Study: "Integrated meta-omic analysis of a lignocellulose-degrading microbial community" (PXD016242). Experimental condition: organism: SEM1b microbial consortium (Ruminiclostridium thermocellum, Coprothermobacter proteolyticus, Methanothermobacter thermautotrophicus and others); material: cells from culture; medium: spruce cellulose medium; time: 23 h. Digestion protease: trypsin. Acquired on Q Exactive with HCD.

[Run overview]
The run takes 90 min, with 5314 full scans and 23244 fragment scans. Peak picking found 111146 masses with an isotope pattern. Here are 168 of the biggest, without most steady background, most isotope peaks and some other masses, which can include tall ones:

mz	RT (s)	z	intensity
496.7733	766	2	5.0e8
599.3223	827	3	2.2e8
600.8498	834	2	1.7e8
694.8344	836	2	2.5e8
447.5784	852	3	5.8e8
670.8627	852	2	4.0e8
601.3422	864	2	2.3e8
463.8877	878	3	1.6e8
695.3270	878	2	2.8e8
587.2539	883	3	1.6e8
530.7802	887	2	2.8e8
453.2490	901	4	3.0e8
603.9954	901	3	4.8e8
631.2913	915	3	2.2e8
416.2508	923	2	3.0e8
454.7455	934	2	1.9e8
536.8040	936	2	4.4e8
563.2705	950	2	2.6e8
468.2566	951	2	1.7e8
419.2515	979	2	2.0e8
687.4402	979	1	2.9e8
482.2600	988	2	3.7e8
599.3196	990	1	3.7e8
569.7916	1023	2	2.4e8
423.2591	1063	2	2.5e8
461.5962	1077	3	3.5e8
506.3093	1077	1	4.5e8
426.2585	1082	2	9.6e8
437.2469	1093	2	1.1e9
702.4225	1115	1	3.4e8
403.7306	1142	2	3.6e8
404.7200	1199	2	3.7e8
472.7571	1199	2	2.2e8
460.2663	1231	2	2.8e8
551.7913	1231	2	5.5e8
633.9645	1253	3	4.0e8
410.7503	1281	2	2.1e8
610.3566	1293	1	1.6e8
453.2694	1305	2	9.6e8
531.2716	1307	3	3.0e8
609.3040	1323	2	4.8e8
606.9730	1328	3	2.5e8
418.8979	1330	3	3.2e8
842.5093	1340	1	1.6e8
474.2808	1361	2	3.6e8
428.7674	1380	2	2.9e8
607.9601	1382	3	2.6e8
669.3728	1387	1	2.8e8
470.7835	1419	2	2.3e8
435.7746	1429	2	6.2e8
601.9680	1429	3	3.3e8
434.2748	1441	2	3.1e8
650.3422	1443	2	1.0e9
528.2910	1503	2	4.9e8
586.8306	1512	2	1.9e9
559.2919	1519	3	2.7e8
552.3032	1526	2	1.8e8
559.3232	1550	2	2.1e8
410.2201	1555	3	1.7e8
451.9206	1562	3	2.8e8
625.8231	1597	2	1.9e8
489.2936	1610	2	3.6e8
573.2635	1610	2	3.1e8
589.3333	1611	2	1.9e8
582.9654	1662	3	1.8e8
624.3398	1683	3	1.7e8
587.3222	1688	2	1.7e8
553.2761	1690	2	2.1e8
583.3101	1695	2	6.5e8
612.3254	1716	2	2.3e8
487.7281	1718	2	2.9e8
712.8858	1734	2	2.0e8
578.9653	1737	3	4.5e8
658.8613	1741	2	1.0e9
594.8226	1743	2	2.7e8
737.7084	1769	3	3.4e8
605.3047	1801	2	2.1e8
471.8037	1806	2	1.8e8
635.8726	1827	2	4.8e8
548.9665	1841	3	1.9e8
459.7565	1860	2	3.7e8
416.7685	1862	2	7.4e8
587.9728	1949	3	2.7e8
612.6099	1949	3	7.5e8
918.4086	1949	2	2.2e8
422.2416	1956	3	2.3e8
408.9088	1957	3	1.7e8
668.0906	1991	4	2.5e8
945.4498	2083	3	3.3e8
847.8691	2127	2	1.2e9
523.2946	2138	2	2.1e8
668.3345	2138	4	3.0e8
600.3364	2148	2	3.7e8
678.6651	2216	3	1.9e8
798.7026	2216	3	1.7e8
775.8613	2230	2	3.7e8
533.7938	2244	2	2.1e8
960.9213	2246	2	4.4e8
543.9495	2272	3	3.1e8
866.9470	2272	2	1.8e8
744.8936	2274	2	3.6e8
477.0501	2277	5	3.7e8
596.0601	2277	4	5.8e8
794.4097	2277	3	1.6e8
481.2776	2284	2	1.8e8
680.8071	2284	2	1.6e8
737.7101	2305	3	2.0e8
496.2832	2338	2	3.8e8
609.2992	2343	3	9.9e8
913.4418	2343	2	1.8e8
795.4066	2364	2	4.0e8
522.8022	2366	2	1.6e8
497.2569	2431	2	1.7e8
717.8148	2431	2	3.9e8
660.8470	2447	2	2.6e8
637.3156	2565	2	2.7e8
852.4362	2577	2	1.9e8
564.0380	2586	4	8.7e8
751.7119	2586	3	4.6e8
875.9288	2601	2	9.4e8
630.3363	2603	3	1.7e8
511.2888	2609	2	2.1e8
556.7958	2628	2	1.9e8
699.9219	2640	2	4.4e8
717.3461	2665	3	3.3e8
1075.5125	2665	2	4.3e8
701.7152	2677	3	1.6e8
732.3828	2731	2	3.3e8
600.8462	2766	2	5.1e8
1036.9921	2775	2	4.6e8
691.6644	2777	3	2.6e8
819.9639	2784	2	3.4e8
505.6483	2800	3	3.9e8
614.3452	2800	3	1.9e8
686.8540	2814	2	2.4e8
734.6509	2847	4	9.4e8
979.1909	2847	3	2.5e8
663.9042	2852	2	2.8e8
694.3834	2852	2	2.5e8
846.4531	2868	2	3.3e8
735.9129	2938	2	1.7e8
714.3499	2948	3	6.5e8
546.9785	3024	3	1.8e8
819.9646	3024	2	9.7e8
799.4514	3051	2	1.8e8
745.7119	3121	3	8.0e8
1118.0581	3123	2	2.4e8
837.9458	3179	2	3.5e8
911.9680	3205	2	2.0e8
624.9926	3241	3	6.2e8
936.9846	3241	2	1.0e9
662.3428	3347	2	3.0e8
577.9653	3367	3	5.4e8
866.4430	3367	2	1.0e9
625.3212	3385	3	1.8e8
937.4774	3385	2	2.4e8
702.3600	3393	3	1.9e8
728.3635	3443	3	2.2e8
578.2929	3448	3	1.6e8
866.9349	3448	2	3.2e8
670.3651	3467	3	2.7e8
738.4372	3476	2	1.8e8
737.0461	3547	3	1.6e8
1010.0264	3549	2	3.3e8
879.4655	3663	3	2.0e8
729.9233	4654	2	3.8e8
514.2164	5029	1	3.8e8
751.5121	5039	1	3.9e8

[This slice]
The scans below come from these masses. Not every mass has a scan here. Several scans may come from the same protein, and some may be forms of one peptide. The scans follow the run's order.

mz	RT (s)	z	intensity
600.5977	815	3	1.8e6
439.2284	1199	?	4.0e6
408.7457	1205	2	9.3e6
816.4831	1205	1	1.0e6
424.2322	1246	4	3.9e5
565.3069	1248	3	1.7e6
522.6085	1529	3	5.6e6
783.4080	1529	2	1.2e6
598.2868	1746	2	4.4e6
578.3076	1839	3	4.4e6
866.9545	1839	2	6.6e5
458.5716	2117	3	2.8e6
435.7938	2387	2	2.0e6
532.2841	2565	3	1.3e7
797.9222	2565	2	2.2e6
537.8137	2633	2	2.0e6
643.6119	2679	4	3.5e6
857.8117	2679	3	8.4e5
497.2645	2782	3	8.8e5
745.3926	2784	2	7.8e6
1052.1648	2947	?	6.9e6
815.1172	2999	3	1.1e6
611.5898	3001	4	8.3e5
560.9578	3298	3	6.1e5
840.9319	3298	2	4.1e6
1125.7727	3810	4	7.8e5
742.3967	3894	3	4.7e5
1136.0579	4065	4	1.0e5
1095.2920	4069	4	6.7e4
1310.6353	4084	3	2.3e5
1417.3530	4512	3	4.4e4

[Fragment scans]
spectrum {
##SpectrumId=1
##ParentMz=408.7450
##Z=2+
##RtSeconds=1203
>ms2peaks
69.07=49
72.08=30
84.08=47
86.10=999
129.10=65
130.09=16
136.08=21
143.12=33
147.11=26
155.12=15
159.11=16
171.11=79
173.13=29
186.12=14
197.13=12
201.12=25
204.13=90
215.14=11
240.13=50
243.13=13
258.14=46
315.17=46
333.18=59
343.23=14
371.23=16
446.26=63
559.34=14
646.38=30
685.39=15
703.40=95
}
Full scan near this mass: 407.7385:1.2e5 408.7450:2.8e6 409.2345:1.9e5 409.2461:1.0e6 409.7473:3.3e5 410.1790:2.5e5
Hits:
1. IGSIEIGK, probable
2. IGSIIEGK, outside chance
From: Imidazolonepropionase (SAMN05660923_00012, A0A1H2Q017, Tepidimicrobium xylanilyticum)
Assigned peaks (top candidate):
y1: 147.11
y2: 204.13
y4: 446.26
y5: 559.34
y6: 646.38
y7: 703.40
b2: 171.11
b3: 258.14
b4: 371.23
y1-H2O: 129.10
y1-NH3: 130.09
y2-H2O: 186.12
y7-H2O: 685.39
b3-H2O: 240.13
a2: 143.12
a4: 343.23
int. SI-CO: 173.13
int. SI: 201.12
int. IE-CO: 215.14
int. IE: 243.13
K-NH3 immonium: 84.08
L/I immonium: 86.10

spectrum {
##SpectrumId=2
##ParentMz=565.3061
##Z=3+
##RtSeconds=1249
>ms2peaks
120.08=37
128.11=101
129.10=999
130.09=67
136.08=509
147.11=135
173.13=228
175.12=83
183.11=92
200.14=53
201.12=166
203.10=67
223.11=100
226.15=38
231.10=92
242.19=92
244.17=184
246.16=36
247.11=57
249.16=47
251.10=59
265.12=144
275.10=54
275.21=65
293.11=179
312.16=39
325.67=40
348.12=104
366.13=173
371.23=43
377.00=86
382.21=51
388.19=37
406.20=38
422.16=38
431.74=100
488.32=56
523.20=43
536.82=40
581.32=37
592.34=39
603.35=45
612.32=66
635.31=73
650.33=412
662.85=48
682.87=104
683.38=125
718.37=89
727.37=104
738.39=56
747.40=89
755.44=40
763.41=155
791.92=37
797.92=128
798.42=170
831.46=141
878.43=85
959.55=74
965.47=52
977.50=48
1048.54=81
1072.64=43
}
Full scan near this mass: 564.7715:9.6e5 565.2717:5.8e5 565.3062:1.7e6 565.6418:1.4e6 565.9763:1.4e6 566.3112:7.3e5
Hits:
1. VTEYELKLDDAAAKK, secure
From: Copper amine oxidase-like domain-containing protein (Cthe_1912, A3DGQ2, Acetivibrio thermocellus)
Assigned peaks:
y1: 147.11
y2: 275.21
y5: 488.32
y6: 603.35
y7: 718.37
y8: 831.46
y9: 959.55
y10: 1072.64
y10 2+: 536.82
y12 2+: 682.87
y13 2+: 747.40
y14 2+: 797.92
b2: 201.12
y1-H2O: 129.10
y1-NH3: 130.09
y11-H2O 2+: 592.34
y13-H2O 2+: 738.39
b2-H2O: 183.11
b3-H2O: 312.16
a2: 173.13
int. ELK: 371.23
int. YEL-H2O: 388.19
int. YEL: 406.20
int. EYE: 422.16
int. TEYE: 523.20
Y immonium: 136.08
y12 2+ isotope: 683.38
y14 2+ isotope: 798.42

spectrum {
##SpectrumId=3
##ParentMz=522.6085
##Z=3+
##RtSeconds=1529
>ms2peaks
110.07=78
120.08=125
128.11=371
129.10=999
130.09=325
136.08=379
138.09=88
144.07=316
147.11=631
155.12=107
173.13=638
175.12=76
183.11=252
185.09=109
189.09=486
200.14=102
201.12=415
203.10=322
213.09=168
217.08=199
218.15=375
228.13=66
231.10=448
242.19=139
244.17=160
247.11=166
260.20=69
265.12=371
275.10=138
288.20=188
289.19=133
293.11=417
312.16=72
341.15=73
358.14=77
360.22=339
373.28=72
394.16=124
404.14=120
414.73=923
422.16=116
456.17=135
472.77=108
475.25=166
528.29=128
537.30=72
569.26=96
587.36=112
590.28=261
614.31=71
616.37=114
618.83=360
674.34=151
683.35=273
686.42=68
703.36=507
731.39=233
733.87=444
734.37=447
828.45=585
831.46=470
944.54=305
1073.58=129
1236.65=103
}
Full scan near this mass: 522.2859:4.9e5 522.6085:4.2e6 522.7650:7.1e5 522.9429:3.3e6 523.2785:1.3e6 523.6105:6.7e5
Against scan 2, this peptide measures about 128.09 Da lighter. The peaks in common include scan 2's b2 and y1. Shifted by that mass: scan 2's y5 to 360.22 (y4 here), y6 to 475.25 (y5 here), y7 to 590.28 (y6 here), y8 to 703.36 (y7 here), y9 to 831.46 (y8 here).
Hits:
1. VTEYELKLDDAAAK, secure
From: Copper amine oxidase-like domain-containing protein (Cthe_1912, A3DGQ2, Acetivibrio thermocellus)
Assigned peaks:
y1: 147.11
y2: 218.15
y3: 289.19
y4: 360.22
y5: 475.25
y6: 590.28
y7: 703.36
y8: 831.46
y9: 944.54
y9 2+: 472.77
y10: 1073.58
y10 2+: 537.30
y11: 1236.65
y11 2+: 618.83
y12 2+: 683.35
y13 2+: 733.87
b2: 201.12
y1-H2O: 129.10
y1-NH3: 130.09
y2-H2O: 200.14
y10-H2O 2+: 528.29
y12-H2O 2+: 674.34
b2-H2O: 183.11
b3-H2O: 312.16
a2: 173.13
int. TE-CO: 203.10
int. TE-H2O: 213.09
int. TE: 231.10
int. LK: 242.19
int. EY-CO: 265.12
int. EY-H2O: 275.10
int. EY: 293.11
int. TEY: 394.16
int. EYE-H2O: 404.14
int. EYE: 422.16
Y immonium: 136.08
y13 2+ isotope: 734.37

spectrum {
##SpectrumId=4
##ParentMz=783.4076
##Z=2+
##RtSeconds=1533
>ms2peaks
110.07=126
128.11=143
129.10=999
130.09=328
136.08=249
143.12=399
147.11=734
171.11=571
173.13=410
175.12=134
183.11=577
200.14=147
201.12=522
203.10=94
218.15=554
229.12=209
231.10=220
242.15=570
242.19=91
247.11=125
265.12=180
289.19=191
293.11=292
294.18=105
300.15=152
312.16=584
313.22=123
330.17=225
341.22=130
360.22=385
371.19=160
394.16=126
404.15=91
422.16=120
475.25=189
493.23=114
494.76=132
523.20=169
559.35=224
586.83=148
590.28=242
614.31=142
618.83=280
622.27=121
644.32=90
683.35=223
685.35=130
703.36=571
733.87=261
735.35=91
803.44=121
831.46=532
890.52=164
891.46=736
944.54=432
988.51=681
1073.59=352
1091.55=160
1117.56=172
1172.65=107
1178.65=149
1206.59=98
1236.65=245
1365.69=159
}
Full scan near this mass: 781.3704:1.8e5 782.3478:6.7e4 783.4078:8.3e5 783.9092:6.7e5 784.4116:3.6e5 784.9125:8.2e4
Same neutral mass as scan 3, in a different charge state and at about the same time. Shared peaks include scan 3's y7, y8, y9, y10, y11, y11 2+, y12 2+ and y13 2+.
Hits:
1. VTEYELKLDDAAAK, secure
From: Copper amine oxidase-like domain-containing protein (Cthe_1912, A3DGQ2, Acetivibrio thermocellus)
Assigned peaks:
y1: 147.11
y2: 218.15
y3: 289.19
y4: 360.22
y5: 475.25
y6: 590.28
y7: 703.36
y8: 831.46
y9: 944.54
y10: 1073.59
y11: 1236.65
y11 2+: 618.83
y12: 1365.69
y12 2+: 683.35
y13 2+: 733.87
b2: 201.12
b3: 330.17
b4: 493.23
b5: 622.27
b6: 735.35
b10: 1206.59
y1-H2O: 129.10
y1-NH3: 130.09
y2-H2O: 200.14
y7-H2O: 685.35
b2-H2O: 183.11
b3-H2O: 312.16
a2: 173.13
int. TE-CO: 203.10
int. LD: 229.12
int. TE: 231.10
int. LK: 242.19
int. EY-CO: 265.12
int. EY: 293.11
int. TEY: 394.16
int. EYE-H2O: 404.15
int. EYE: 422.16
int. TEYE: 523.20
Y immonium: 136.08

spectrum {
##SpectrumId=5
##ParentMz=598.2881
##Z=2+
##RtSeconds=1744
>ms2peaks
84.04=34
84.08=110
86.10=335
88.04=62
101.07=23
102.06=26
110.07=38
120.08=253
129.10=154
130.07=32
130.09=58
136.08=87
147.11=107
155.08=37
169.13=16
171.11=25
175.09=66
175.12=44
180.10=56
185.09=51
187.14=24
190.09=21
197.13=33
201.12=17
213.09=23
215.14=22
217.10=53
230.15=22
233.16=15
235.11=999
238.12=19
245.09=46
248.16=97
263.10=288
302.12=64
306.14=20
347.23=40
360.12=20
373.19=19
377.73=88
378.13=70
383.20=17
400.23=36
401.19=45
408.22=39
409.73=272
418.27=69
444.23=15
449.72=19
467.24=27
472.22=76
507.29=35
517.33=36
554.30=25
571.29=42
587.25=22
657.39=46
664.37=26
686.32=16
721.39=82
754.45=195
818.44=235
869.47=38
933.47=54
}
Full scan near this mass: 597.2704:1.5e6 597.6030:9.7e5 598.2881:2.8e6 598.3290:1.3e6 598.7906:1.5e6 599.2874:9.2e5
Hits:
1. DFDPGM(+15.99)VAVTK, secure
From: Copper amine oxidase-like domain-containing protein (Cthe_1912, A3DGQ2, Acetivibrio thermocellus)
Assigned peaks:
y1: 147.11
y2: 248.16
y3: 347.23
y4: 418.27
y5: 517.33
y6: 664.37
y7: 721.39
y8: 818.44
y8 2+: 409.73
y9: 933.47
y9 2+: 467.24
b2: 263.10
b3: 378.13
y1-H2O: 129.10
y1-NH3: 130.09
y2-H2O: 230.15
y7-CH4SO: 657.39
y8-CH4SO: 754.45
y8-CH4SO 2+: 377.73
y9-CH4SO: 869.47
b2-H2O: 245.09
b3-H2O: 360.12
a1: 88.04
a2: 235.11
int. PG: 155.08
int. VA: 171.11
int. DP-CO: 185.09
int. VT: 201.12
int. DP: 213.09
int. PGM(+15.99): 302.12
int. PGM(+15.99)V: 401.19
int. PGM(+15.99)VA: 472.22
int. PGM(+15.99)VAV: 571.29
K-NH3 immonium: 84.08
F immonium: 120.08

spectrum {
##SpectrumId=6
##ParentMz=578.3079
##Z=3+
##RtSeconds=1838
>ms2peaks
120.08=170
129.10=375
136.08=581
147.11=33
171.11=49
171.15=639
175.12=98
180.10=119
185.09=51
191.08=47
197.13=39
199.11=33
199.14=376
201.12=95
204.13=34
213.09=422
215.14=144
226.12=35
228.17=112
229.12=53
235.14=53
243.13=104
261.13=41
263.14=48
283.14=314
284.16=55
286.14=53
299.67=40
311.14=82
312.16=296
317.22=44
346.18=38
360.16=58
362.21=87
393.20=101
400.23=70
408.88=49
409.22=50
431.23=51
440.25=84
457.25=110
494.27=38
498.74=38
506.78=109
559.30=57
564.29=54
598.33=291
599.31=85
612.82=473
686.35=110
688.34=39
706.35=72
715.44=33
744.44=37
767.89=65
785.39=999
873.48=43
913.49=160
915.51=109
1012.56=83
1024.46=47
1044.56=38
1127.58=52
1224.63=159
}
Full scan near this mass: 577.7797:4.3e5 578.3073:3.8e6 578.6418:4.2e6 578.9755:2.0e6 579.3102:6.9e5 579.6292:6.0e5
Hits:
1. VVYFPDVKPENVNGR, secure
From: Copper amine oxidase-like domain-containing protein (Cthe_1912, A3DGQ2, Acetivibrio thermocellus)
Assigned peaks:
y1: 175.12
y3: 346.18
y5: 559.30
y6: 688.34
y7: 785.39
y7 2+: 393.20
y8: 913.49
y8 2+: 457.25
y9: 1012.56
y9 2+: 506.78
y10: 1127.58
y10 2+: 564.29
y11: 1224.63
y11 2+: 612.82
y12 2+: 686.35
y13 2+: 767.89
b2: 199.14
b3: 362.21
a2: 171.15
int. PD-CO: 185.09
int. PD: 213.09
int. VK: 228.17
int. VY-CO: 235.14
int. VY: 263.14
int. YF-CO: 283.14
int. YF: 311.14
int. PDV: 312.16
int. FPD: 360.16
int. PDVK: 440.25
F immonium: 120.08
Y immonium: 136.08

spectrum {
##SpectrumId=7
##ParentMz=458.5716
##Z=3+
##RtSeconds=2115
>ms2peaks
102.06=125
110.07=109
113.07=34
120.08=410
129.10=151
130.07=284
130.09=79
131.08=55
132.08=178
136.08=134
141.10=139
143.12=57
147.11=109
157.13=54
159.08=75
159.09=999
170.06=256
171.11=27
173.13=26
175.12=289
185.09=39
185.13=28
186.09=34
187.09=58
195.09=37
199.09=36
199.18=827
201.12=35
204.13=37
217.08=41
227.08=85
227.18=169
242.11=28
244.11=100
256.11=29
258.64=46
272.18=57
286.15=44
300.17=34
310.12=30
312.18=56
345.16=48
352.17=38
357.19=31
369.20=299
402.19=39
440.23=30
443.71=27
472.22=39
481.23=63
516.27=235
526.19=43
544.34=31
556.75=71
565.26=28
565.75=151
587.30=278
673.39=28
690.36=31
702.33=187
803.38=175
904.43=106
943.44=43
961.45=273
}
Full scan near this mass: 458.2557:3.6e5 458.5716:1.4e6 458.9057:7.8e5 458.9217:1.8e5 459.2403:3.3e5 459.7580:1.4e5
Hits:
1. ETGLTGIDAFHGR, uncertain
From: Ribosomal RNA small subunit methyltransferase G (rsmG, L7VNB4, Thermoclostridium stercorarium), if the peptide is right
Assigned peaks:
y1: 175.12
y3: 369.20
y4: 516.27
y4 2+: 258.64
y5: 587.30
y6: 702.33
y3-NH3: 352.17
a1: 102.06
H immonium: 110.07
F immonium: 120.08

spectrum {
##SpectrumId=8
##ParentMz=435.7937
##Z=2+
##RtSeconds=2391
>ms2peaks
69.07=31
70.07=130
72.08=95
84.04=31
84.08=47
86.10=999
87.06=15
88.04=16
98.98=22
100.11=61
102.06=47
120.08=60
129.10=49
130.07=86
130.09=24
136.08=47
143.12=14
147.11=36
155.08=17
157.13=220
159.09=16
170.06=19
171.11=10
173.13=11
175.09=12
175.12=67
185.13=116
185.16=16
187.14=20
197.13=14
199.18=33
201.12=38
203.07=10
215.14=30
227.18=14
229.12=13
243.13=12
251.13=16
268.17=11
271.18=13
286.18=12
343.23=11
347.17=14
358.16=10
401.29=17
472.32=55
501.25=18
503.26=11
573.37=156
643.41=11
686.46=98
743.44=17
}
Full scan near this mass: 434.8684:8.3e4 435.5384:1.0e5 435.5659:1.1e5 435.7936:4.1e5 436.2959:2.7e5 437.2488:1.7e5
Hits:
1. ALITALIR, uncertain
2. AILTALLR, uncertain
From: CDP-diacylglycerol--glycerol-3-phosphate 3-phosphatidyltransferase (Cthe_0941, A3DDZ6, Acetivibrio thermocellus)
Assigned peaks (top candidate):
y1: 175.12
y3: 401.29
y4: 472.32
y5: 573.37
y6: 686.46
b2: 185.13
y2-NH3: 271.18
a2: 157.13
int. IT-CO: 187.14
int. IT-H2O: 197.13
int. LI-CO: 199.18
int. IT: 215.14
int. LI: 227.18
int. ITA-H2O: 268.17
int. ITA: 286.18
L/I immonium: 86.10

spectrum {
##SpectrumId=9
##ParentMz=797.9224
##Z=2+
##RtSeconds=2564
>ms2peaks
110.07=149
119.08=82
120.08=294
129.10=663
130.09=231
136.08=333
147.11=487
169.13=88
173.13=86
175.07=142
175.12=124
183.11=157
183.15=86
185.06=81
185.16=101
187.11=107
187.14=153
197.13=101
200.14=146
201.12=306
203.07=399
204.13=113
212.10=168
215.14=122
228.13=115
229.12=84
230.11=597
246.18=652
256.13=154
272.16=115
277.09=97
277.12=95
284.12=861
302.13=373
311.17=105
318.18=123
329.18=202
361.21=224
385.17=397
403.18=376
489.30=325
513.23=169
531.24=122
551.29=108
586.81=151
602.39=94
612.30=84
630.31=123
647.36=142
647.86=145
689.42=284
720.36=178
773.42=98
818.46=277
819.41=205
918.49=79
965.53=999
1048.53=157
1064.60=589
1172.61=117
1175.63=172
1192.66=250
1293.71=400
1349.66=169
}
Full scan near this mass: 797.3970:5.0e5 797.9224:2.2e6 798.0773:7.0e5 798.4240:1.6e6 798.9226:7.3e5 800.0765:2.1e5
Hits:
1. DSVTQVFESIKDVK, secure
From: Copper amine oxidase-like domain-containing protein (Cthe_1912, A3DGQ2, Acetivibrio thermocellus)
Assigned peaks:
y1: 147.11
y2: 246.18
y3: 361.21
y4: 489.30
y5: 602.39
y6: 689.42
y7: 818.46
y8: 965.53
y9: 1064.60
y10: 1192.66
y11: 1293.71
y11 2+: 647.36
b2: 203.07
b3: 302.13
b4: 403.18
b5: 531.24
b6: 630.31
b12: 1349.66
y1-H2O: 129.10
y1-NH3: 130.09
y10-NH3: 1175.63
b2-H2O: 185.06
b3-H2O: 284.12
b4-H2O: 385.17
b5-H2O: 513.23
b6-H2O: 612.30
a2: 175.07
int. VT-CO: 173.13
int. VT-H2O: 183.11
int. SV: 187.11
int. QV-CO: 200.14
int. VT: 201.12
int. TQ-H2O: 212.10
int. QV: 228.13
int. TQ: 230.11
int. FE: 277.12
int. VTQ-H2O: 311.17
int. VTQ: 329.18
F immonium: 120.08
y11 2+ isotope: 647.86

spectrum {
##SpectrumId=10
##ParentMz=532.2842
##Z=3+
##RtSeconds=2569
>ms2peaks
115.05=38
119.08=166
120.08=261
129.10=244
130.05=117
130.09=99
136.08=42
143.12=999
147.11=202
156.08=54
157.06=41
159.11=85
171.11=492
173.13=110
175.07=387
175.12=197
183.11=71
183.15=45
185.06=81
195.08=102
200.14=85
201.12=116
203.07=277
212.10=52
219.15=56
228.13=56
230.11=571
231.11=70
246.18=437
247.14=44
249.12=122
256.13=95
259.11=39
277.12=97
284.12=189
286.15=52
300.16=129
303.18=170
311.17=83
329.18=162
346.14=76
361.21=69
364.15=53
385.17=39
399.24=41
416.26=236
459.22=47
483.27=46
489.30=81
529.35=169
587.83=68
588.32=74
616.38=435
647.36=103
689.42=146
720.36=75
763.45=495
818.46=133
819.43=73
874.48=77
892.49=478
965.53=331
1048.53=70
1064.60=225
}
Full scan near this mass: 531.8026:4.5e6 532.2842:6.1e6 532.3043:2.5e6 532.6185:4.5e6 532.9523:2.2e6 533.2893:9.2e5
The same neutral mass as scan 9, at another charge and at about the same time. Recurring here: that scan's y2, y3, y4, y6, y7, y8, y9 and y11 2+.
Hits:
1. DSVTQVFESIKDVK, secure
From: Copper amine oxidase-like domain-containing protein (Cthe_1912, A3DGQ2, Acetivibrio thermocellus)
Assigned peaks:
y1: 147.11
y2: 246.18
y3: 361.21
y4: 489.30
y6: 689.42
y7: 818.46
y8: 965.53
y8 2+: 483.27
y9: 1064.60
y11 2+: 647.36
b2: 203.07
y1-H2O: 129.10
y1-NH3: 130.09
y10-H2O 2+: 587.83
y10-NH3 2+: 588.32
b2-H2O: 185.06
b3-H2O: 284.12
b4-H2O: 385.17
a2: 175.07
int. VTQ-H2O: 311.17
int. VTQ: 329.18
int. FES-H2O: 346.14
int. FES: 364.15
F immonium: 120.08

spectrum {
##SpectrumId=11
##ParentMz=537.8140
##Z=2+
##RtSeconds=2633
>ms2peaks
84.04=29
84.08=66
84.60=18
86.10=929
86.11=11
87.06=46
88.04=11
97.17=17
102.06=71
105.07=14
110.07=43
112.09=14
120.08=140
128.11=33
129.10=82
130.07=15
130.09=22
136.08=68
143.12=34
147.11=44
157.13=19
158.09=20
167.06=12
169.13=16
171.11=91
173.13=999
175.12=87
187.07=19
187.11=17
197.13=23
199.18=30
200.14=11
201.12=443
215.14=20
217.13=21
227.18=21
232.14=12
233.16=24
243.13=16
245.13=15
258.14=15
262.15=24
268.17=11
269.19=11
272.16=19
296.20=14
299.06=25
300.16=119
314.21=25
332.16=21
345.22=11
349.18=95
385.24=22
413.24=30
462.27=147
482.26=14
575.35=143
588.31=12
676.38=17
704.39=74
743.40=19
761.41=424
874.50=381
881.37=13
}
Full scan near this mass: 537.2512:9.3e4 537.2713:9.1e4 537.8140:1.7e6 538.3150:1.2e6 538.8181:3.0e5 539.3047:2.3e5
Hits:
1. SILGEIISSR, secure
From: Csm6 6H domain-containing protein (MTH_1076, O27148, Methanothermobacter thermautotrophicus)
Assigned peaks:
y1: 175.12
y2: 262.15
y3: 349.18
y4: 462.27
y5: 575.35
y6: 704.39
y7: 761.41
y8: 874.50
b2: 201.12
b3: 314.21
y1-NH3: 158.09
y2-NH3: 245.13
y3-NH3: 332.16
y7-H2O: 743.40
b3-H2O: 296.20
b5-H2O: 482.26
a2: 173.13
int. LG-CO: 143.12
int. LG: 171.11
int. GE: 187.07
int. IL-CO: 199.18
int. EI-CO: 215.14
int. IL: 227.18
int. EI: 243.13
int. LGE: 300.16
int. ILGE: 413.24
E-H2O immonium: 84.04
L/I immonium: 86.10
E immonium: 102.06
R-NH3 immonium: 112.09

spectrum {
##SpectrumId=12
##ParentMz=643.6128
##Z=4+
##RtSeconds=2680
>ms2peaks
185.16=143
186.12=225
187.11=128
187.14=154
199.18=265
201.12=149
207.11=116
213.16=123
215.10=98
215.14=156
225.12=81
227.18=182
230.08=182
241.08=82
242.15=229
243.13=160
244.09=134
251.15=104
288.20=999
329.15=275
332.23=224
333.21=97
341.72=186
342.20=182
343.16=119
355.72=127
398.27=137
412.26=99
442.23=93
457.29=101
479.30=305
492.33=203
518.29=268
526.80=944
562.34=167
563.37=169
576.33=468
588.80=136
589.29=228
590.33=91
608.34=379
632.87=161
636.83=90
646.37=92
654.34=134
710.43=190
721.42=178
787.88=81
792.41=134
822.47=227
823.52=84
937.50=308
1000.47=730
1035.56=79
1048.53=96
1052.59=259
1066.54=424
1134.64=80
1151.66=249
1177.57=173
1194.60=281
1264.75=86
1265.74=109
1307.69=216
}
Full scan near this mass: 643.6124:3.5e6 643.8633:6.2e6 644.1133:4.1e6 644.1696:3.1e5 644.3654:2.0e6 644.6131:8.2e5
Hits:
1. KLLHAFINDVILQEDTIEFGKK, secure
From: Copper amine oxidase-like domain-containing protein (Cthe_1912, A3DGQ2, Acetivibrio thermocellus)
Assigned peaks:
y3: 332.23
y4: 479.30
y5: 608.34
y6: 721.42
y7: 822.47
y8: 937.50
y9: 1066.54
y10: 1194.60
y11: 1307.69
y11 2+: 654.34
b4: 492.33
b5: 563.37
b6: 710.43
b6 2+: 355.72
b7: 823.52
b7 2+: 412.26
b9: 1052.59
b9 2+: 526.80
b10: 1151.66
b10 2+: 576.33
b11: 1264.75
b11 2+: 632.87
y5-H2O: 590.33
y9-H2O: 1048.53
y10-NH3: 1177.57
y10-H2O 2+: 588.80
y10-NH3 2+: 589.29
b9-NH3: 1035.56
b9-NH3 2+: 518.29
b10-NH3: 1134.64
int. VI-CO: 185.16
int. GK: 186.12
int. DV-CO: 187.11
int. TI-CO: 187.14
int. LL-CO: 199.18
int. VI: 213.16
int. DV: 215.10
int. TI: 215.14
int. IE-H2O: 225.12
int. LL: 227.18
int. ND: 230.08
int. LQ: 242.15
int. IE: 243.13
int. LH: 251.15
int. NDV: 329.15
int. IND: 343.16
int. INDV: 442.23
b11 isotope: 1265.74

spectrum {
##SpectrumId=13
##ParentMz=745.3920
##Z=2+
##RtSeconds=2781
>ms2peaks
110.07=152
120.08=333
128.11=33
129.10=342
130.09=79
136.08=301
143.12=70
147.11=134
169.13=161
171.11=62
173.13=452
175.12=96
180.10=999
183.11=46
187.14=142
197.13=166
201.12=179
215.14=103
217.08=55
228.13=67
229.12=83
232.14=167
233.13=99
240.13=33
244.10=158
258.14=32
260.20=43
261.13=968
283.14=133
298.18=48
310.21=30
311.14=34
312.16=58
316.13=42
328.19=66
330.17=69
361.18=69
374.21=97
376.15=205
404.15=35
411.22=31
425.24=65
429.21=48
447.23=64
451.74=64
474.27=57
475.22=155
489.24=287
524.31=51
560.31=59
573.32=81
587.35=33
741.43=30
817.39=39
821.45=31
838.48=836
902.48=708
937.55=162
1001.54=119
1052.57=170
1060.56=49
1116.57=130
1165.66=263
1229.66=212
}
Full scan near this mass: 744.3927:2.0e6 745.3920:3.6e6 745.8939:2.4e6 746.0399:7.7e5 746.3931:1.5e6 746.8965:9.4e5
Hits:
1. IM(+15.99)LDVPAM(+15.99)IIEGR, secure
From: Copper amine oxidase-like domain-containing protein (Cthe_1912, A3DGQ2, Acetivibrio thermocellus)
Assigned peaks:
y1: 175.12
y2: 232.14
y3: 361.18
y4: 474.27
y5: 587.35
y8: 902.48
y8 2+: 451.74
y9: 1001.54
y10: 1116.57
y11: 1229.66
b2: 261.13
b3: 374.21
b4: 489.24
y7-CH4SO: 741.43
y8-CH4SO: 838.48
y9-CH4SO: 937.55
y10-CH4SO: 1052.57
y11-CH4SO: 1165.66
b2-CH4SO: 197.13
b3-CH4SO: 310.21
b4-CH4SO: 425.24
b5-CH4SO: 524.31
a2: 233.13
int. DVP: 312.16
int. PAM(+15.99): 316.13
int. LDV: 328.19
int. M(+15.99)LD: 376.15
int. PAM(+15.99)I: 429.21
int. M(+15.99)LDV: 475.22

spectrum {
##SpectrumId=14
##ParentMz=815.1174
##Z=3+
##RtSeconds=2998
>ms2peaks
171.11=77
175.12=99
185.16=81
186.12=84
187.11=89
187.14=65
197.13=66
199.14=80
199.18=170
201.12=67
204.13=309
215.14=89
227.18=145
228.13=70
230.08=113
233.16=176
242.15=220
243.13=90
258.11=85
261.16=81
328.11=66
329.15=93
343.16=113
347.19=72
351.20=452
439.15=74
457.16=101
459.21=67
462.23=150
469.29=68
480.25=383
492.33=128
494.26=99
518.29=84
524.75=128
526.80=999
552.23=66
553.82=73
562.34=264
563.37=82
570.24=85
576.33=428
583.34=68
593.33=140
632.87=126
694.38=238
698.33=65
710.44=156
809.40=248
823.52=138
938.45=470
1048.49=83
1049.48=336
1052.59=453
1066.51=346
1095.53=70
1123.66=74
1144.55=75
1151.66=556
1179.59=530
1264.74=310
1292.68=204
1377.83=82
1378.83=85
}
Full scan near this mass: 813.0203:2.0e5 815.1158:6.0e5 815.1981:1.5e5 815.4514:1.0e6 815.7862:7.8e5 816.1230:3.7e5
Relative to scan 12, this peptide measures about 128.09 Da lighter. The peaks in common include that scan's b6, b7, b9, b9 2+, b10, b10 2+, b11 and b11 2+. Shifted by that mass: scan 12's y3 to 204.13 (y2 here), y4 to 351.20 (y3 here), y5 to 480.25 (y4 here), y6 to 593.33 (y5 here), y7 to 694.38 (y6 here).
Hits:
1. KLLHAFINDVILQEDTIEFGK, secure
From: Copper amine oxidase-like domain-containing protein (Cthe_1912, A3DGQ2, Acetivibrio thermocellus)
Assigned peaks:
y2: 204.13
y3: 351.20
y4: 480.25
y5: 593.33
y6: 694.38
y7: 809.40
y8: 938.45
y9: 1066.51
y10: 1179.59
y11: 1292.68
b4: 492.33
b6: 710.44
b7: 823.52
b8 2+: 469.29
b9: 1052.59
b9 2+: 526.80
b10: 1151.66
b10 2+: 576.33
b11: 1264.74
b11 2+: 632.87
b12: 1377.83
y2-H2O: 186.12
y2-NH3: 187.11
y4-H2O: 462.23
y9-H2O: 1048.49
y9-NH3: 1049.48
y9-H2O 2+: 524.75
b9-NH3 2+: 518.29
a10: 1123.66
int. TI-CO: 187.14
int. TI-H2O: 197.13
int. LL-CO: 199.18
int. TI: 215.14
int. LL: 227.18
int. IN: 228.13
int. ND: 230.08
int. FI-CO: 233.16
int. LQ: 242.15
int. IE: 243.13
int. QE: 258.11
int. FI: 261.16
int. NDV: 329.15
int. IND: 343.16
int. EDTI: 459.21
b12 isotope: 1378.83

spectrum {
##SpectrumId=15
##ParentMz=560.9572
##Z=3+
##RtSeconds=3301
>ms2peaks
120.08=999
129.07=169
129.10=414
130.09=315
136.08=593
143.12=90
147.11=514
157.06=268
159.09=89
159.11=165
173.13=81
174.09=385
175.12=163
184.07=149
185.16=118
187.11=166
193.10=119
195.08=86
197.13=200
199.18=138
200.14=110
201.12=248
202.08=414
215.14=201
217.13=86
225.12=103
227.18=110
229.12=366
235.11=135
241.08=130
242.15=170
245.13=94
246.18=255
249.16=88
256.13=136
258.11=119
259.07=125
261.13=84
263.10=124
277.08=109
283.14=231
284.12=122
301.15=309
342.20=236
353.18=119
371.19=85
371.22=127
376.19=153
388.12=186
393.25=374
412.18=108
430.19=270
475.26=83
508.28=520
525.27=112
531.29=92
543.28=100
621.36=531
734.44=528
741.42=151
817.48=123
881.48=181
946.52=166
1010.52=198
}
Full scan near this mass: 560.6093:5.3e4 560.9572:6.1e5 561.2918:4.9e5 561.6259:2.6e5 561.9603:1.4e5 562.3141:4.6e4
Hits:
1. NSVELQEM(+15.99)LLDFVK, secure
From: Copper amine oxidase-like domain-containing protein (Cthe_1912, A3DGQ2, Acetivibrio thermocellus)
Assigned peaks:
y1: 147.11
y2: 246.18
y3: 393.25
y3 2+: 197.13
y4: 508.28
y5: 621.36
y6: 734.44
y7: 881.48
y8: 1010.52
b2: 202.08
b3: 301.15
b4: 430.19
b5: 543.28
y1-H2O: 129.10
y1-NH3: 130.09
y7-CH4SO: 817.48
y8-CH4SO: 946.52
b2-H2O: 184.07
b3-H2O: 283.14
b3-NH3: 284.12
b4-H2O: 412.18
b5-H2O: 525.27
a2: 174.09
int. SV-CO: 159.11
int. SV: 187.11
int. LL-CO: 199.18
int. VE-CO: 201.12
int. LL: 227.18
int. VE: 229.12
int. DF-CO: 235.11
int. LQ: 242.15
int. QE: 258.11
int. EM(+15.99)-H2O: 259.07
int. M(+15.99)L: 261.13
int. DF: 263.10
int. EM(+15.99): 277.08
int. VEL: 342.20
int. ELQ-H2O: 353.18
int. ELQ: 371.19
int. LDF: 376.19
int. LDFV: 475.26
F immonium: 120.08

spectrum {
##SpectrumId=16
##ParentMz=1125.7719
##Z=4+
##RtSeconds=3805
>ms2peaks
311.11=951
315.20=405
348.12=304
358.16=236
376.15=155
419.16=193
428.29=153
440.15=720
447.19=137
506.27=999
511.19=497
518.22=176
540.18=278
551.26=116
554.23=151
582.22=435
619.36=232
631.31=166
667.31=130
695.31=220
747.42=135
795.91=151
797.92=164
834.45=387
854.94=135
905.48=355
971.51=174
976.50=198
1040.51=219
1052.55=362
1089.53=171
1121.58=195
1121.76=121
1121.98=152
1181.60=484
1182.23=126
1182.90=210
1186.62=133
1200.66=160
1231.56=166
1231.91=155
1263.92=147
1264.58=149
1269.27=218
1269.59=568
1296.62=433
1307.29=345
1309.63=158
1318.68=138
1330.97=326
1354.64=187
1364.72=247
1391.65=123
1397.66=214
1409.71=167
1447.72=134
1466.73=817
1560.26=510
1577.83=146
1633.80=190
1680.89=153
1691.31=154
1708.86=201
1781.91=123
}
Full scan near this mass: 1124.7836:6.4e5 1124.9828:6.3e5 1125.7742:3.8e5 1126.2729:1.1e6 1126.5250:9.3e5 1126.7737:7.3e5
Hits:
1. YM(+15.99)EAAINM(+15.99)YDFPEEEKQEALDEINKGLDEFASQLPAYR, secure
From: Copper amine oxidase-like domain-containing protein (Cthe_1912, A3DGQ2, Acetivibrio thermocellus)
Assigned peaks:
y4: 506.27
y5: 619.36
y6: 747.42
y7: 834.45
y8: 905.48
y9: 1052.55
y10: 1181.60
y11: 1296.62
y12: 1409.71
y13: 1466.73
y14 2+: 797.92
y15: 1708.86
y15 2+: 854.94
y27 2+: 1560.26
y27 3+: 1040.51
y28 2+: 1633.80
y28 3+: 1089.53
y29 2+: 1691.31
y30 3+: 1182.23
y32 3+: 1269.27
b2: 311.11
b3: 440.15
b4: 511.19
b5: 582.22
b6: 695.31
b3-CH4SO: 376.15
b4-CH4SO: 447.19
b5-CH4SO: 518.22
b6-CH4SO: 631.31
a5: 554.23
a6: 667.31
int. M(+15.99)EA: 348.12
int. LDE: 358.16
int. M(+15.99)EAA: 419.16
int. NM(+15.99)YD: 540.18
y32 3+ isotope: 1269.59

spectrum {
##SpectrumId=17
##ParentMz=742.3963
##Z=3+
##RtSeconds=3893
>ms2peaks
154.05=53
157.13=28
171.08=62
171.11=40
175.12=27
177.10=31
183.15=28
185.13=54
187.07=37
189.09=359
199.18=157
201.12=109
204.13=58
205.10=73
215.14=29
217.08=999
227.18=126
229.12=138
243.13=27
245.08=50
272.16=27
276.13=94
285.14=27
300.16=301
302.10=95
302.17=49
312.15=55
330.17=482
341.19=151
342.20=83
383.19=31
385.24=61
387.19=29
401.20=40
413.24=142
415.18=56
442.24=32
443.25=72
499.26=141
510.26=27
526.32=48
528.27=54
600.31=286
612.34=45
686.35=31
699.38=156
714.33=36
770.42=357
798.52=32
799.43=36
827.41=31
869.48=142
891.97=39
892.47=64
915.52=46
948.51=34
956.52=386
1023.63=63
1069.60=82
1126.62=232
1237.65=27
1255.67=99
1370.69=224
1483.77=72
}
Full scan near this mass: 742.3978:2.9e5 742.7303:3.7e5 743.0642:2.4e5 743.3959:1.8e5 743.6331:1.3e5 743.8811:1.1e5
Hits:
1. SEILADLLDEGLSVAVTGTHGK, secure
From: UDP-N-acetylmuramate--L-alanine ligase (murC, B5Y8P9, Coprothermobacter proteolyticus)
Assigned peaks:
y2: 204.13
y3: 341.19
y4: 442.24
y5: 499.26
y6: 600.31
y7: 699.38
y8: 770.42
y9: 869.48
y10: 956.52
y11: 1069.60
y12: 1126.62
y13: 1255.67
y14: 1370.69
y15: 1483.77
y18 2+: 891.97
y19 2+: 948.51
b2: 217.08
b3: 330.17
b4: 443.25
y13-H2O: 1237.65
b3-H2O: 312.15
a2: 189.09
a3: 302.17
int. LA-CO: 157.13
int. GL: 171.11
int. LA: 185.13
int. AD: 187.07
int. IL-CO: 199.18
int. LS: 201.12
int. EI-CO: 215.14
int. IL: 227.18
int. DL: 229.12
int. EI: 243.13
int. DE: 245.08
int. AVT: 272.16
int. LAD: 300.16
int. DEG: 302.10
int. DLL: 342.20
int. EGLS: 387.19
int. ILAD: 413.24
int. LDEG: 415.18
y18 2+ isotope: 892.47

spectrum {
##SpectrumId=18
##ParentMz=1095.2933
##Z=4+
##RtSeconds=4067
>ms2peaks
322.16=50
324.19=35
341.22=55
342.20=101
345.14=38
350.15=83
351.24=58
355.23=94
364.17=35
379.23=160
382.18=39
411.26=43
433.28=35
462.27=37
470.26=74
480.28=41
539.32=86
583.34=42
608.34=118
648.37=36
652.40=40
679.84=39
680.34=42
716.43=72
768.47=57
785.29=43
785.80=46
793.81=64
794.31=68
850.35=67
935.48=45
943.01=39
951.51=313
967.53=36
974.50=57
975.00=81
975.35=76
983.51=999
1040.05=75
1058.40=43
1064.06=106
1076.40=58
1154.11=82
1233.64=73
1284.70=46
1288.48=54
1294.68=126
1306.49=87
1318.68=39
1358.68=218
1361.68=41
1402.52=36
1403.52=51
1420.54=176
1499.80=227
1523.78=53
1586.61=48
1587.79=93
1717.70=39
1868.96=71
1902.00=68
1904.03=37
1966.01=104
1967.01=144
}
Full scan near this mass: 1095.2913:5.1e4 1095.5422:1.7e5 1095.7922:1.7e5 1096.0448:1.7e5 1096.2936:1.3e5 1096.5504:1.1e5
Hits:
1. YWTDM(+15.99)DFTTENPSLIQIVELPPAITQPM(+15.99)FTFANTGTKK, probable
From: Copper amine oxidase-like domain-containing protein (Cthe_1912, A3DGQ2, Acetivibrio thermocellus)
Assigned peaks:
y4: 433.28
y6: 648.37
y9: 967.53
y12: 1358.68
y12 2+: 679.84
y14: 1587.79
y17: 1868.96
y18: 1966.01
y18 2+: 983.51
y19 2+: 1040.05
y21 2+: 1154.11
b2: 350.15
b7: 975.35
b8: 1076.40
b10: 1306.49
b11: 1420.54
b14: 1717.70
y12-CH4SO: 1294.68
y14-CH4SO: 1523.78
y18-CH4SO: 1902.00
y18-CH4SO 2+: 951.51
y18-H2O 2+: 974.50
y18-NH3 2+: 975.00
b8-H2O: 1058.40
b10-H2O: 1288.48
b11-H2O: 1402.52
b11-NH3: 1403.52
b13-H2O: 1586.61
a2: 322.16
int. IVE-H2O: 324.19
int. QIV: 341.22
int. IVE: 342.20
int. TEN: 345.14
int. LIQ: 355.23
int. LPPA: 379.23
int. PSLI: 411.26
int. QIVE: 470.26
int. PPAIT: 480.28
int. PSLIQ: 539.32
int. PPAITQ: 608.34
int. PSLIQI: 652.40
y12 2+ isotope: 680.34
y18 isotope: 1967.01

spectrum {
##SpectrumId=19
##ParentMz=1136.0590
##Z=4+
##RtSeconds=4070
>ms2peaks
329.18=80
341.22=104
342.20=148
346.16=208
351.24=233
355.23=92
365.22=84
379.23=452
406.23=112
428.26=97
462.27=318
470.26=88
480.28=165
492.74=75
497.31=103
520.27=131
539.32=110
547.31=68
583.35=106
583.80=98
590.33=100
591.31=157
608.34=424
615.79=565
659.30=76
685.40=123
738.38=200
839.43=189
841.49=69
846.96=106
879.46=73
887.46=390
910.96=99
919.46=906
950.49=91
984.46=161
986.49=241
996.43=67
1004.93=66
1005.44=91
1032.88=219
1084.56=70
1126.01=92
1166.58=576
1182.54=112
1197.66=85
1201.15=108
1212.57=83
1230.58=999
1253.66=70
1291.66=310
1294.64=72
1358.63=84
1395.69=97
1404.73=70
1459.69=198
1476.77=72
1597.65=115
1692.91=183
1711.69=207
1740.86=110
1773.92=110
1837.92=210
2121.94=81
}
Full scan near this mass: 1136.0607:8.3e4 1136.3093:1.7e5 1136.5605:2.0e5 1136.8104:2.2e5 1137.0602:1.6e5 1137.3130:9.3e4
Hits:
1. YKYWTDM(+15.99)DFTTENPSLIQIVELPPAITQPM(+15.99)FTFANTGTK, probable
From: Copper amine oxidase-like domain-containing protein (Cthe_1912, A3DGQ2, Acetivibrio thermocellus)
Assigned peaks:
y4: 406.23
y5: 520.27
y6: 591.31
y7: 738.38
y8: 839.43
y9: 986.49
y11: 1230.58
y11 2+: 615.79
y12: 1358.63
y13: 1459.69
y16: 1740.86
y17: 1837.92
y17 2+: 919.46
b12: 1597.65
b13: 1711.69
b16 2+: 1004.93
b17: 2121.94
y11-CH4SO: 1166.58
y11-H2O: 1212.57
y11-CH4SO 2+: 583.80
y12-CH4SO: 1294.64
y13-CH4SO: 1395.69
y17-CH4SO: 1773.92
y17-CH4SO 2+: 887.46
b16-NH3 2+: 996.43
int. QIV: 341.22
int. IVE: 342.20
int. LIQ: 355.23
int. LPPA: 379.23
int. QIVE: 470.26
int. PPAIT: 480.28
int. PSLIQ: 539.32
int. PPAITQ: 608.34
b16 2+ isotope: 1005.44

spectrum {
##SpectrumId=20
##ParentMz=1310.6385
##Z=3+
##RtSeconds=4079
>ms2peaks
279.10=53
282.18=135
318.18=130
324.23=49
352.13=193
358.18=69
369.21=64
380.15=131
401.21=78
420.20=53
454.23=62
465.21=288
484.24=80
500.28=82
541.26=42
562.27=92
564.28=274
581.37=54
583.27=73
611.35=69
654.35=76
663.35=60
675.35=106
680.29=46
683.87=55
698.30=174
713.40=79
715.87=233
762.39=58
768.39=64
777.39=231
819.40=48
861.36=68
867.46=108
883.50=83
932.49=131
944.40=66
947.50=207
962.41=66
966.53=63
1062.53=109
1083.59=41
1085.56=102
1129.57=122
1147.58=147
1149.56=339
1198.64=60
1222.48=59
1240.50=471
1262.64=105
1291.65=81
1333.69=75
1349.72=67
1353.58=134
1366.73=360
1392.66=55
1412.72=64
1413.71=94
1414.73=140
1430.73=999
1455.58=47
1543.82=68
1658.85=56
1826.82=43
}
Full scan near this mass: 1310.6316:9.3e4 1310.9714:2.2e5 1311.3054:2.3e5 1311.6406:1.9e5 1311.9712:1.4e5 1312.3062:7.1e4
Hits:
1. GFM(+15.99)PILSGIGSAPGIGEEDYTYDIPALSDGINVVM(+15.99)NGK, secure
From: Copper amine oxidase-like domain-containing protein (Cthe_1912, A3DGQ2, Acetivibrio thermocellus)
Assigned peaks:
y3: 318.18
y4: 465.21
y5: 564.28
y6: 663.35
y7: 777.39
y9: 947.50
y10: 1062.53
y11: 1149.56
y12: 1262.64
y13: 1333.69
y14: 1430.73
y14 2+: 715.87
y15: 1543.82
y16: 1658.85
b3: 352.13
b5: 562.27
b6: 675.35
b7: 762.39
b8: 819.40
b9: 932.49
b12: 1147.58
y4-CH4SO: 401.21
y5-CH4SO: 500.28
y7-CH4SO: 713.40
y9-CH4SO: 883.50
y11-CH4SO: 1085.56
y12-CH4SO: 1198.64
y14-CH4SO: 1366.73
y14-H2O: 1412.72
y14-NH3: 1413.71
y14-CH4SO 2+: 683.87
b6-CH4SO: 611.35
b12-H2O: 1129.57
int. DY: 279.10
int. IPA: 282.18
int. PIL: 324.23
int. M(+15.99)PI: 358.18
int. PALS: 369.21
int. DYT: 380.15
int. PGIGE: 454.23
int. PALSD: 484.24
int. PALSDG: 541.26
int. PILSGI: 581.37
int. PGIGEE: 583.27
y14-NH3 isotope: 1414.73

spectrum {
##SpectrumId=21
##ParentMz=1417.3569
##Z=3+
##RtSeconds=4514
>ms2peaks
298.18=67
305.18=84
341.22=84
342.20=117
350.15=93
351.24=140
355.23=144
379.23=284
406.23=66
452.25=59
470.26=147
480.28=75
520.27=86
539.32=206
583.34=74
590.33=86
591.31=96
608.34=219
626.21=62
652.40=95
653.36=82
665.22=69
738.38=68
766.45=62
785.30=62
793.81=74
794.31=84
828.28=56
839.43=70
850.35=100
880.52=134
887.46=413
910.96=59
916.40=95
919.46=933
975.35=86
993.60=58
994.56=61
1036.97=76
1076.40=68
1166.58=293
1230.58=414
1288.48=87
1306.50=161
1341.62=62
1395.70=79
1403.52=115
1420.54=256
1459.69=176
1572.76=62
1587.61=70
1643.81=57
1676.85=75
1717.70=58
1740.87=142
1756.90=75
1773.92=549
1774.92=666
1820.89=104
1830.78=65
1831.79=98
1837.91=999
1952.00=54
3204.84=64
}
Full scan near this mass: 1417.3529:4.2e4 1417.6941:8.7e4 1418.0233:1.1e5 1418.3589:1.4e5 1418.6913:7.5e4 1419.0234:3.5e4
Relative to scan 18, this peptide measures about 128.10 Da lighter. The peaks in common include that scan's b2, b7, b8, b10, b11 and b14. Moved by the same mass: that scan's y4 to 305.18 (y3 here), y6 to 520.27 (y5 here), y9 to 839.43 (y8 here), y12 to 1230.58 (y11 here), y14 to 1459.69 (y13 here).
Hits:
1. YWTDM(+15.99)DFTTENPSLIQIVELPPAITQPM(+15.99)FTFANTGTK, secure
From: Copper amine oxidase-like domain-containing protein (Cthe_1912, A3DGQ2, Acetivibrio thermocellus)
Assigned peaks:
y3: 305.18
y4: 406.23
y5: 520.27
y6: 591.31
y7: 738.38
y8: 839.43
y11: 1230.58
y13: 1459.69
y14: 1572.76
y15: 1643.81
y16: 1740.87
y17: 1837.91
y17 2+: 919.46
b2: 350.15
b6: 828.28
b7: 975.35
b8: 1076.40
b10: 1306.50
b11: 1420.54
b14: 1717.70
b15: 1830.78
y11-CH4SO: 1166.58
y12-NH3: 1341.62
y13-CH4SO: 1395.70
y16-CH4SO: 1676.85
y17-CH4SO: 1773.92
y17-NH3: 1820.89
y17-CH4SO 2+: 887.46
y17-NH3 2+: 910.96
b10-H2O: 1288.48
b11-NH3: 1403.52
b13-NH3: 1587.61
int. PSL: 298.18
int. QIV: 341.22
int. IVE: 342.20
int. LIQ: 355.23
int. LPPA: 379.23
int. QIVE: 470.26
int. PPAIT: 480.28
int. PSLIQ: 539.32
int. PPAITQ: 608.34
int. PSLIQI: 652.40
y17-CH4SO isotope: 1774.92
b15 isotope: 1831.79

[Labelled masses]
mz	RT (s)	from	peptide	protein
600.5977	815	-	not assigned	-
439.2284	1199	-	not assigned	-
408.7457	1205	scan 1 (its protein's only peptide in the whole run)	IGSIEIGK	Imidazolonepropionase (A0A1H2Q017) (rests on one peptide)
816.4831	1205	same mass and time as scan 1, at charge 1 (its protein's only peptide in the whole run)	IGSIEIGK	Imidazolonepropionase (A0A1H2Q017) (rests on one peptide)
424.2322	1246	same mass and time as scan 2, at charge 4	VTEYELKLDDAAAKK	Copper amine oxidase-like domain-containing protein (A3DGQ2)
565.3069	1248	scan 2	VTEYELKLDDAAAKK	Copper amine oxidase-like domain-containing protein (A3DGQ2)
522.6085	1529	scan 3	VTEYELKLDDAAAK	Copper amine oxidase-like domain-containing protein (A3DGQ2)
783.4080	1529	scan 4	VTEYELKLDDAAAK	Copper amine oxidase-like domain-containing protein (A3DGQ2)
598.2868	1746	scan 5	DFDPGM(+15.99)VAVTK	Copper amine oxidase-like domain-containing protein (A3DGQ2)
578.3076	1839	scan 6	VVYFPDVKPENVNGR	Copper amine oxidase-like domain-containing protein (A3DGQ2)
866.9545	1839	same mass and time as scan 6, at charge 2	VVYFPDVKPENVNGR	Copper amine oxidase-like domain-containing protein (A3DGQ2)
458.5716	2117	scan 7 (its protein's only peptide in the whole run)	ETGLTGIDAFHGR (only a guess)	rsmG, if the peptide is right (rests on one peptide)
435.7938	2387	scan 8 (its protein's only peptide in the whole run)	ALITALIR (I or L uncertain)	CDP-diacylglycerol--glycerol-3-phosphate 3-phosphatidyltransferase (A3DDZ6) (rests on one peptide)
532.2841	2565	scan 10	DSVTQVFESIKDVK	Copper amine oxidase-like domain-containing protein (A3DGQ2)
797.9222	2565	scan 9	DSVTQVFESIKDVK	Copper amine oxidase-like domain-containing protein (A3DGQ2)
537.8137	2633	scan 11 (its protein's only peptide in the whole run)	SILGEIISSR	Csm6 6H domain-containing protein (O27148) (rests on one peptide)
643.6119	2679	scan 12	KLLHAFINDVILQEDTIEFGKK	Copper amine oxidase-like domain-containing protein (A3DGQ2)
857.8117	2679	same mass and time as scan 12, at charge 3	KLLHAFINDVILQEDTIEFGKK	Copper amine oxidase-like domain-containing protein (A3DGQ2)
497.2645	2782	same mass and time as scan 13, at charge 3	IM(+15.99)LDVPAM(+15.99)IIEGR	Copper amine oxidase-like domain-containing protein (A3DGQ2)
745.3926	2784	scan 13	IM(+15.99)LDVPAM(+15.99)IIEGR	Copper amine oxidase-like domain-containing protein (A3DGQ2)
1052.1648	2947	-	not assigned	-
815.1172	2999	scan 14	KLLHAFINDVILQEDTIEFGK	Copper amine oxidase-like domain-containing protein (A3DGQ2)
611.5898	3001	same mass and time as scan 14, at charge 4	KLLHAFINDVILQEDTIEFGK	Copper amine oxidase-like domain-containing protein (A3DGQ2)
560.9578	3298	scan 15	NSVELQEM(+15.99)LLDFVK	Copper amine oxidase-like domain-containing protein (A3DGQ2)
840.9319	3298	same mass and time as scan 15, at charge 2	NSVELQEM(+15.99)LLDFVK	Copper amine oxidase-like domain-containing protein (A3DGQ2)
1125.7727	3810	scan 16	YM(+15.99)EAAINM(+15.99)YDFPEEEKQEALDEINKGLDEFASQLPAYR	Copper amine oxidase-like domain-containing protein (A3DGQ2)
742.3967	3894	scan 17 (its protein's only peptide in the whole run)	SEILADLLDEGLSVAVTGTHGK	murC (rests on one peptide)
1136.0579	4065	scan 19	YKYWTDM(+15.99)DFTTENPSLIQIVELPPAITQPM(+15.99)FTFANTGTK	Copper amine oxidase-like domain-containing protein (A3DGQ2)
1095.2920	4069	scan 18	YWTDM(+15.99)DFTTENPSLIQIVELPPAITQPM(+15.99)FTFANTGTKK	Copper amine oxidase-like domain-containing protein (A3DGQ2)
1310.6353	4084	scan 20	GFM(+15.99)PILSGIGSAPGIGEEDYTYDIPALSDGINVVM(+15.99)NGK	Copper amine oxidase-like domain-containing protein (A3DGQ2)
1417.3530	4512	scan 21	YWTDM(+15.99)DFTTENPSLIQIVELPPAITQPM(+15.99)FTFANTGTK	Copper amine oxidase-like domain-containing protein (A3DGQ2)

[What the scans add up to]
- Scans 2, 3, 4, 5, 6, 9, 10, 12, 13, 14, 15, 16, 18, 19, 20 and 21: 14 peptides of Copper amine oxidase-like domain-containing protein (Cthe_1912, A3DGQ2, Acetivibrio thermocellus). These scans cover residues 111-150, 178-191, 196-206, 218-305, 392-444 and 494-506 of its 535 residues.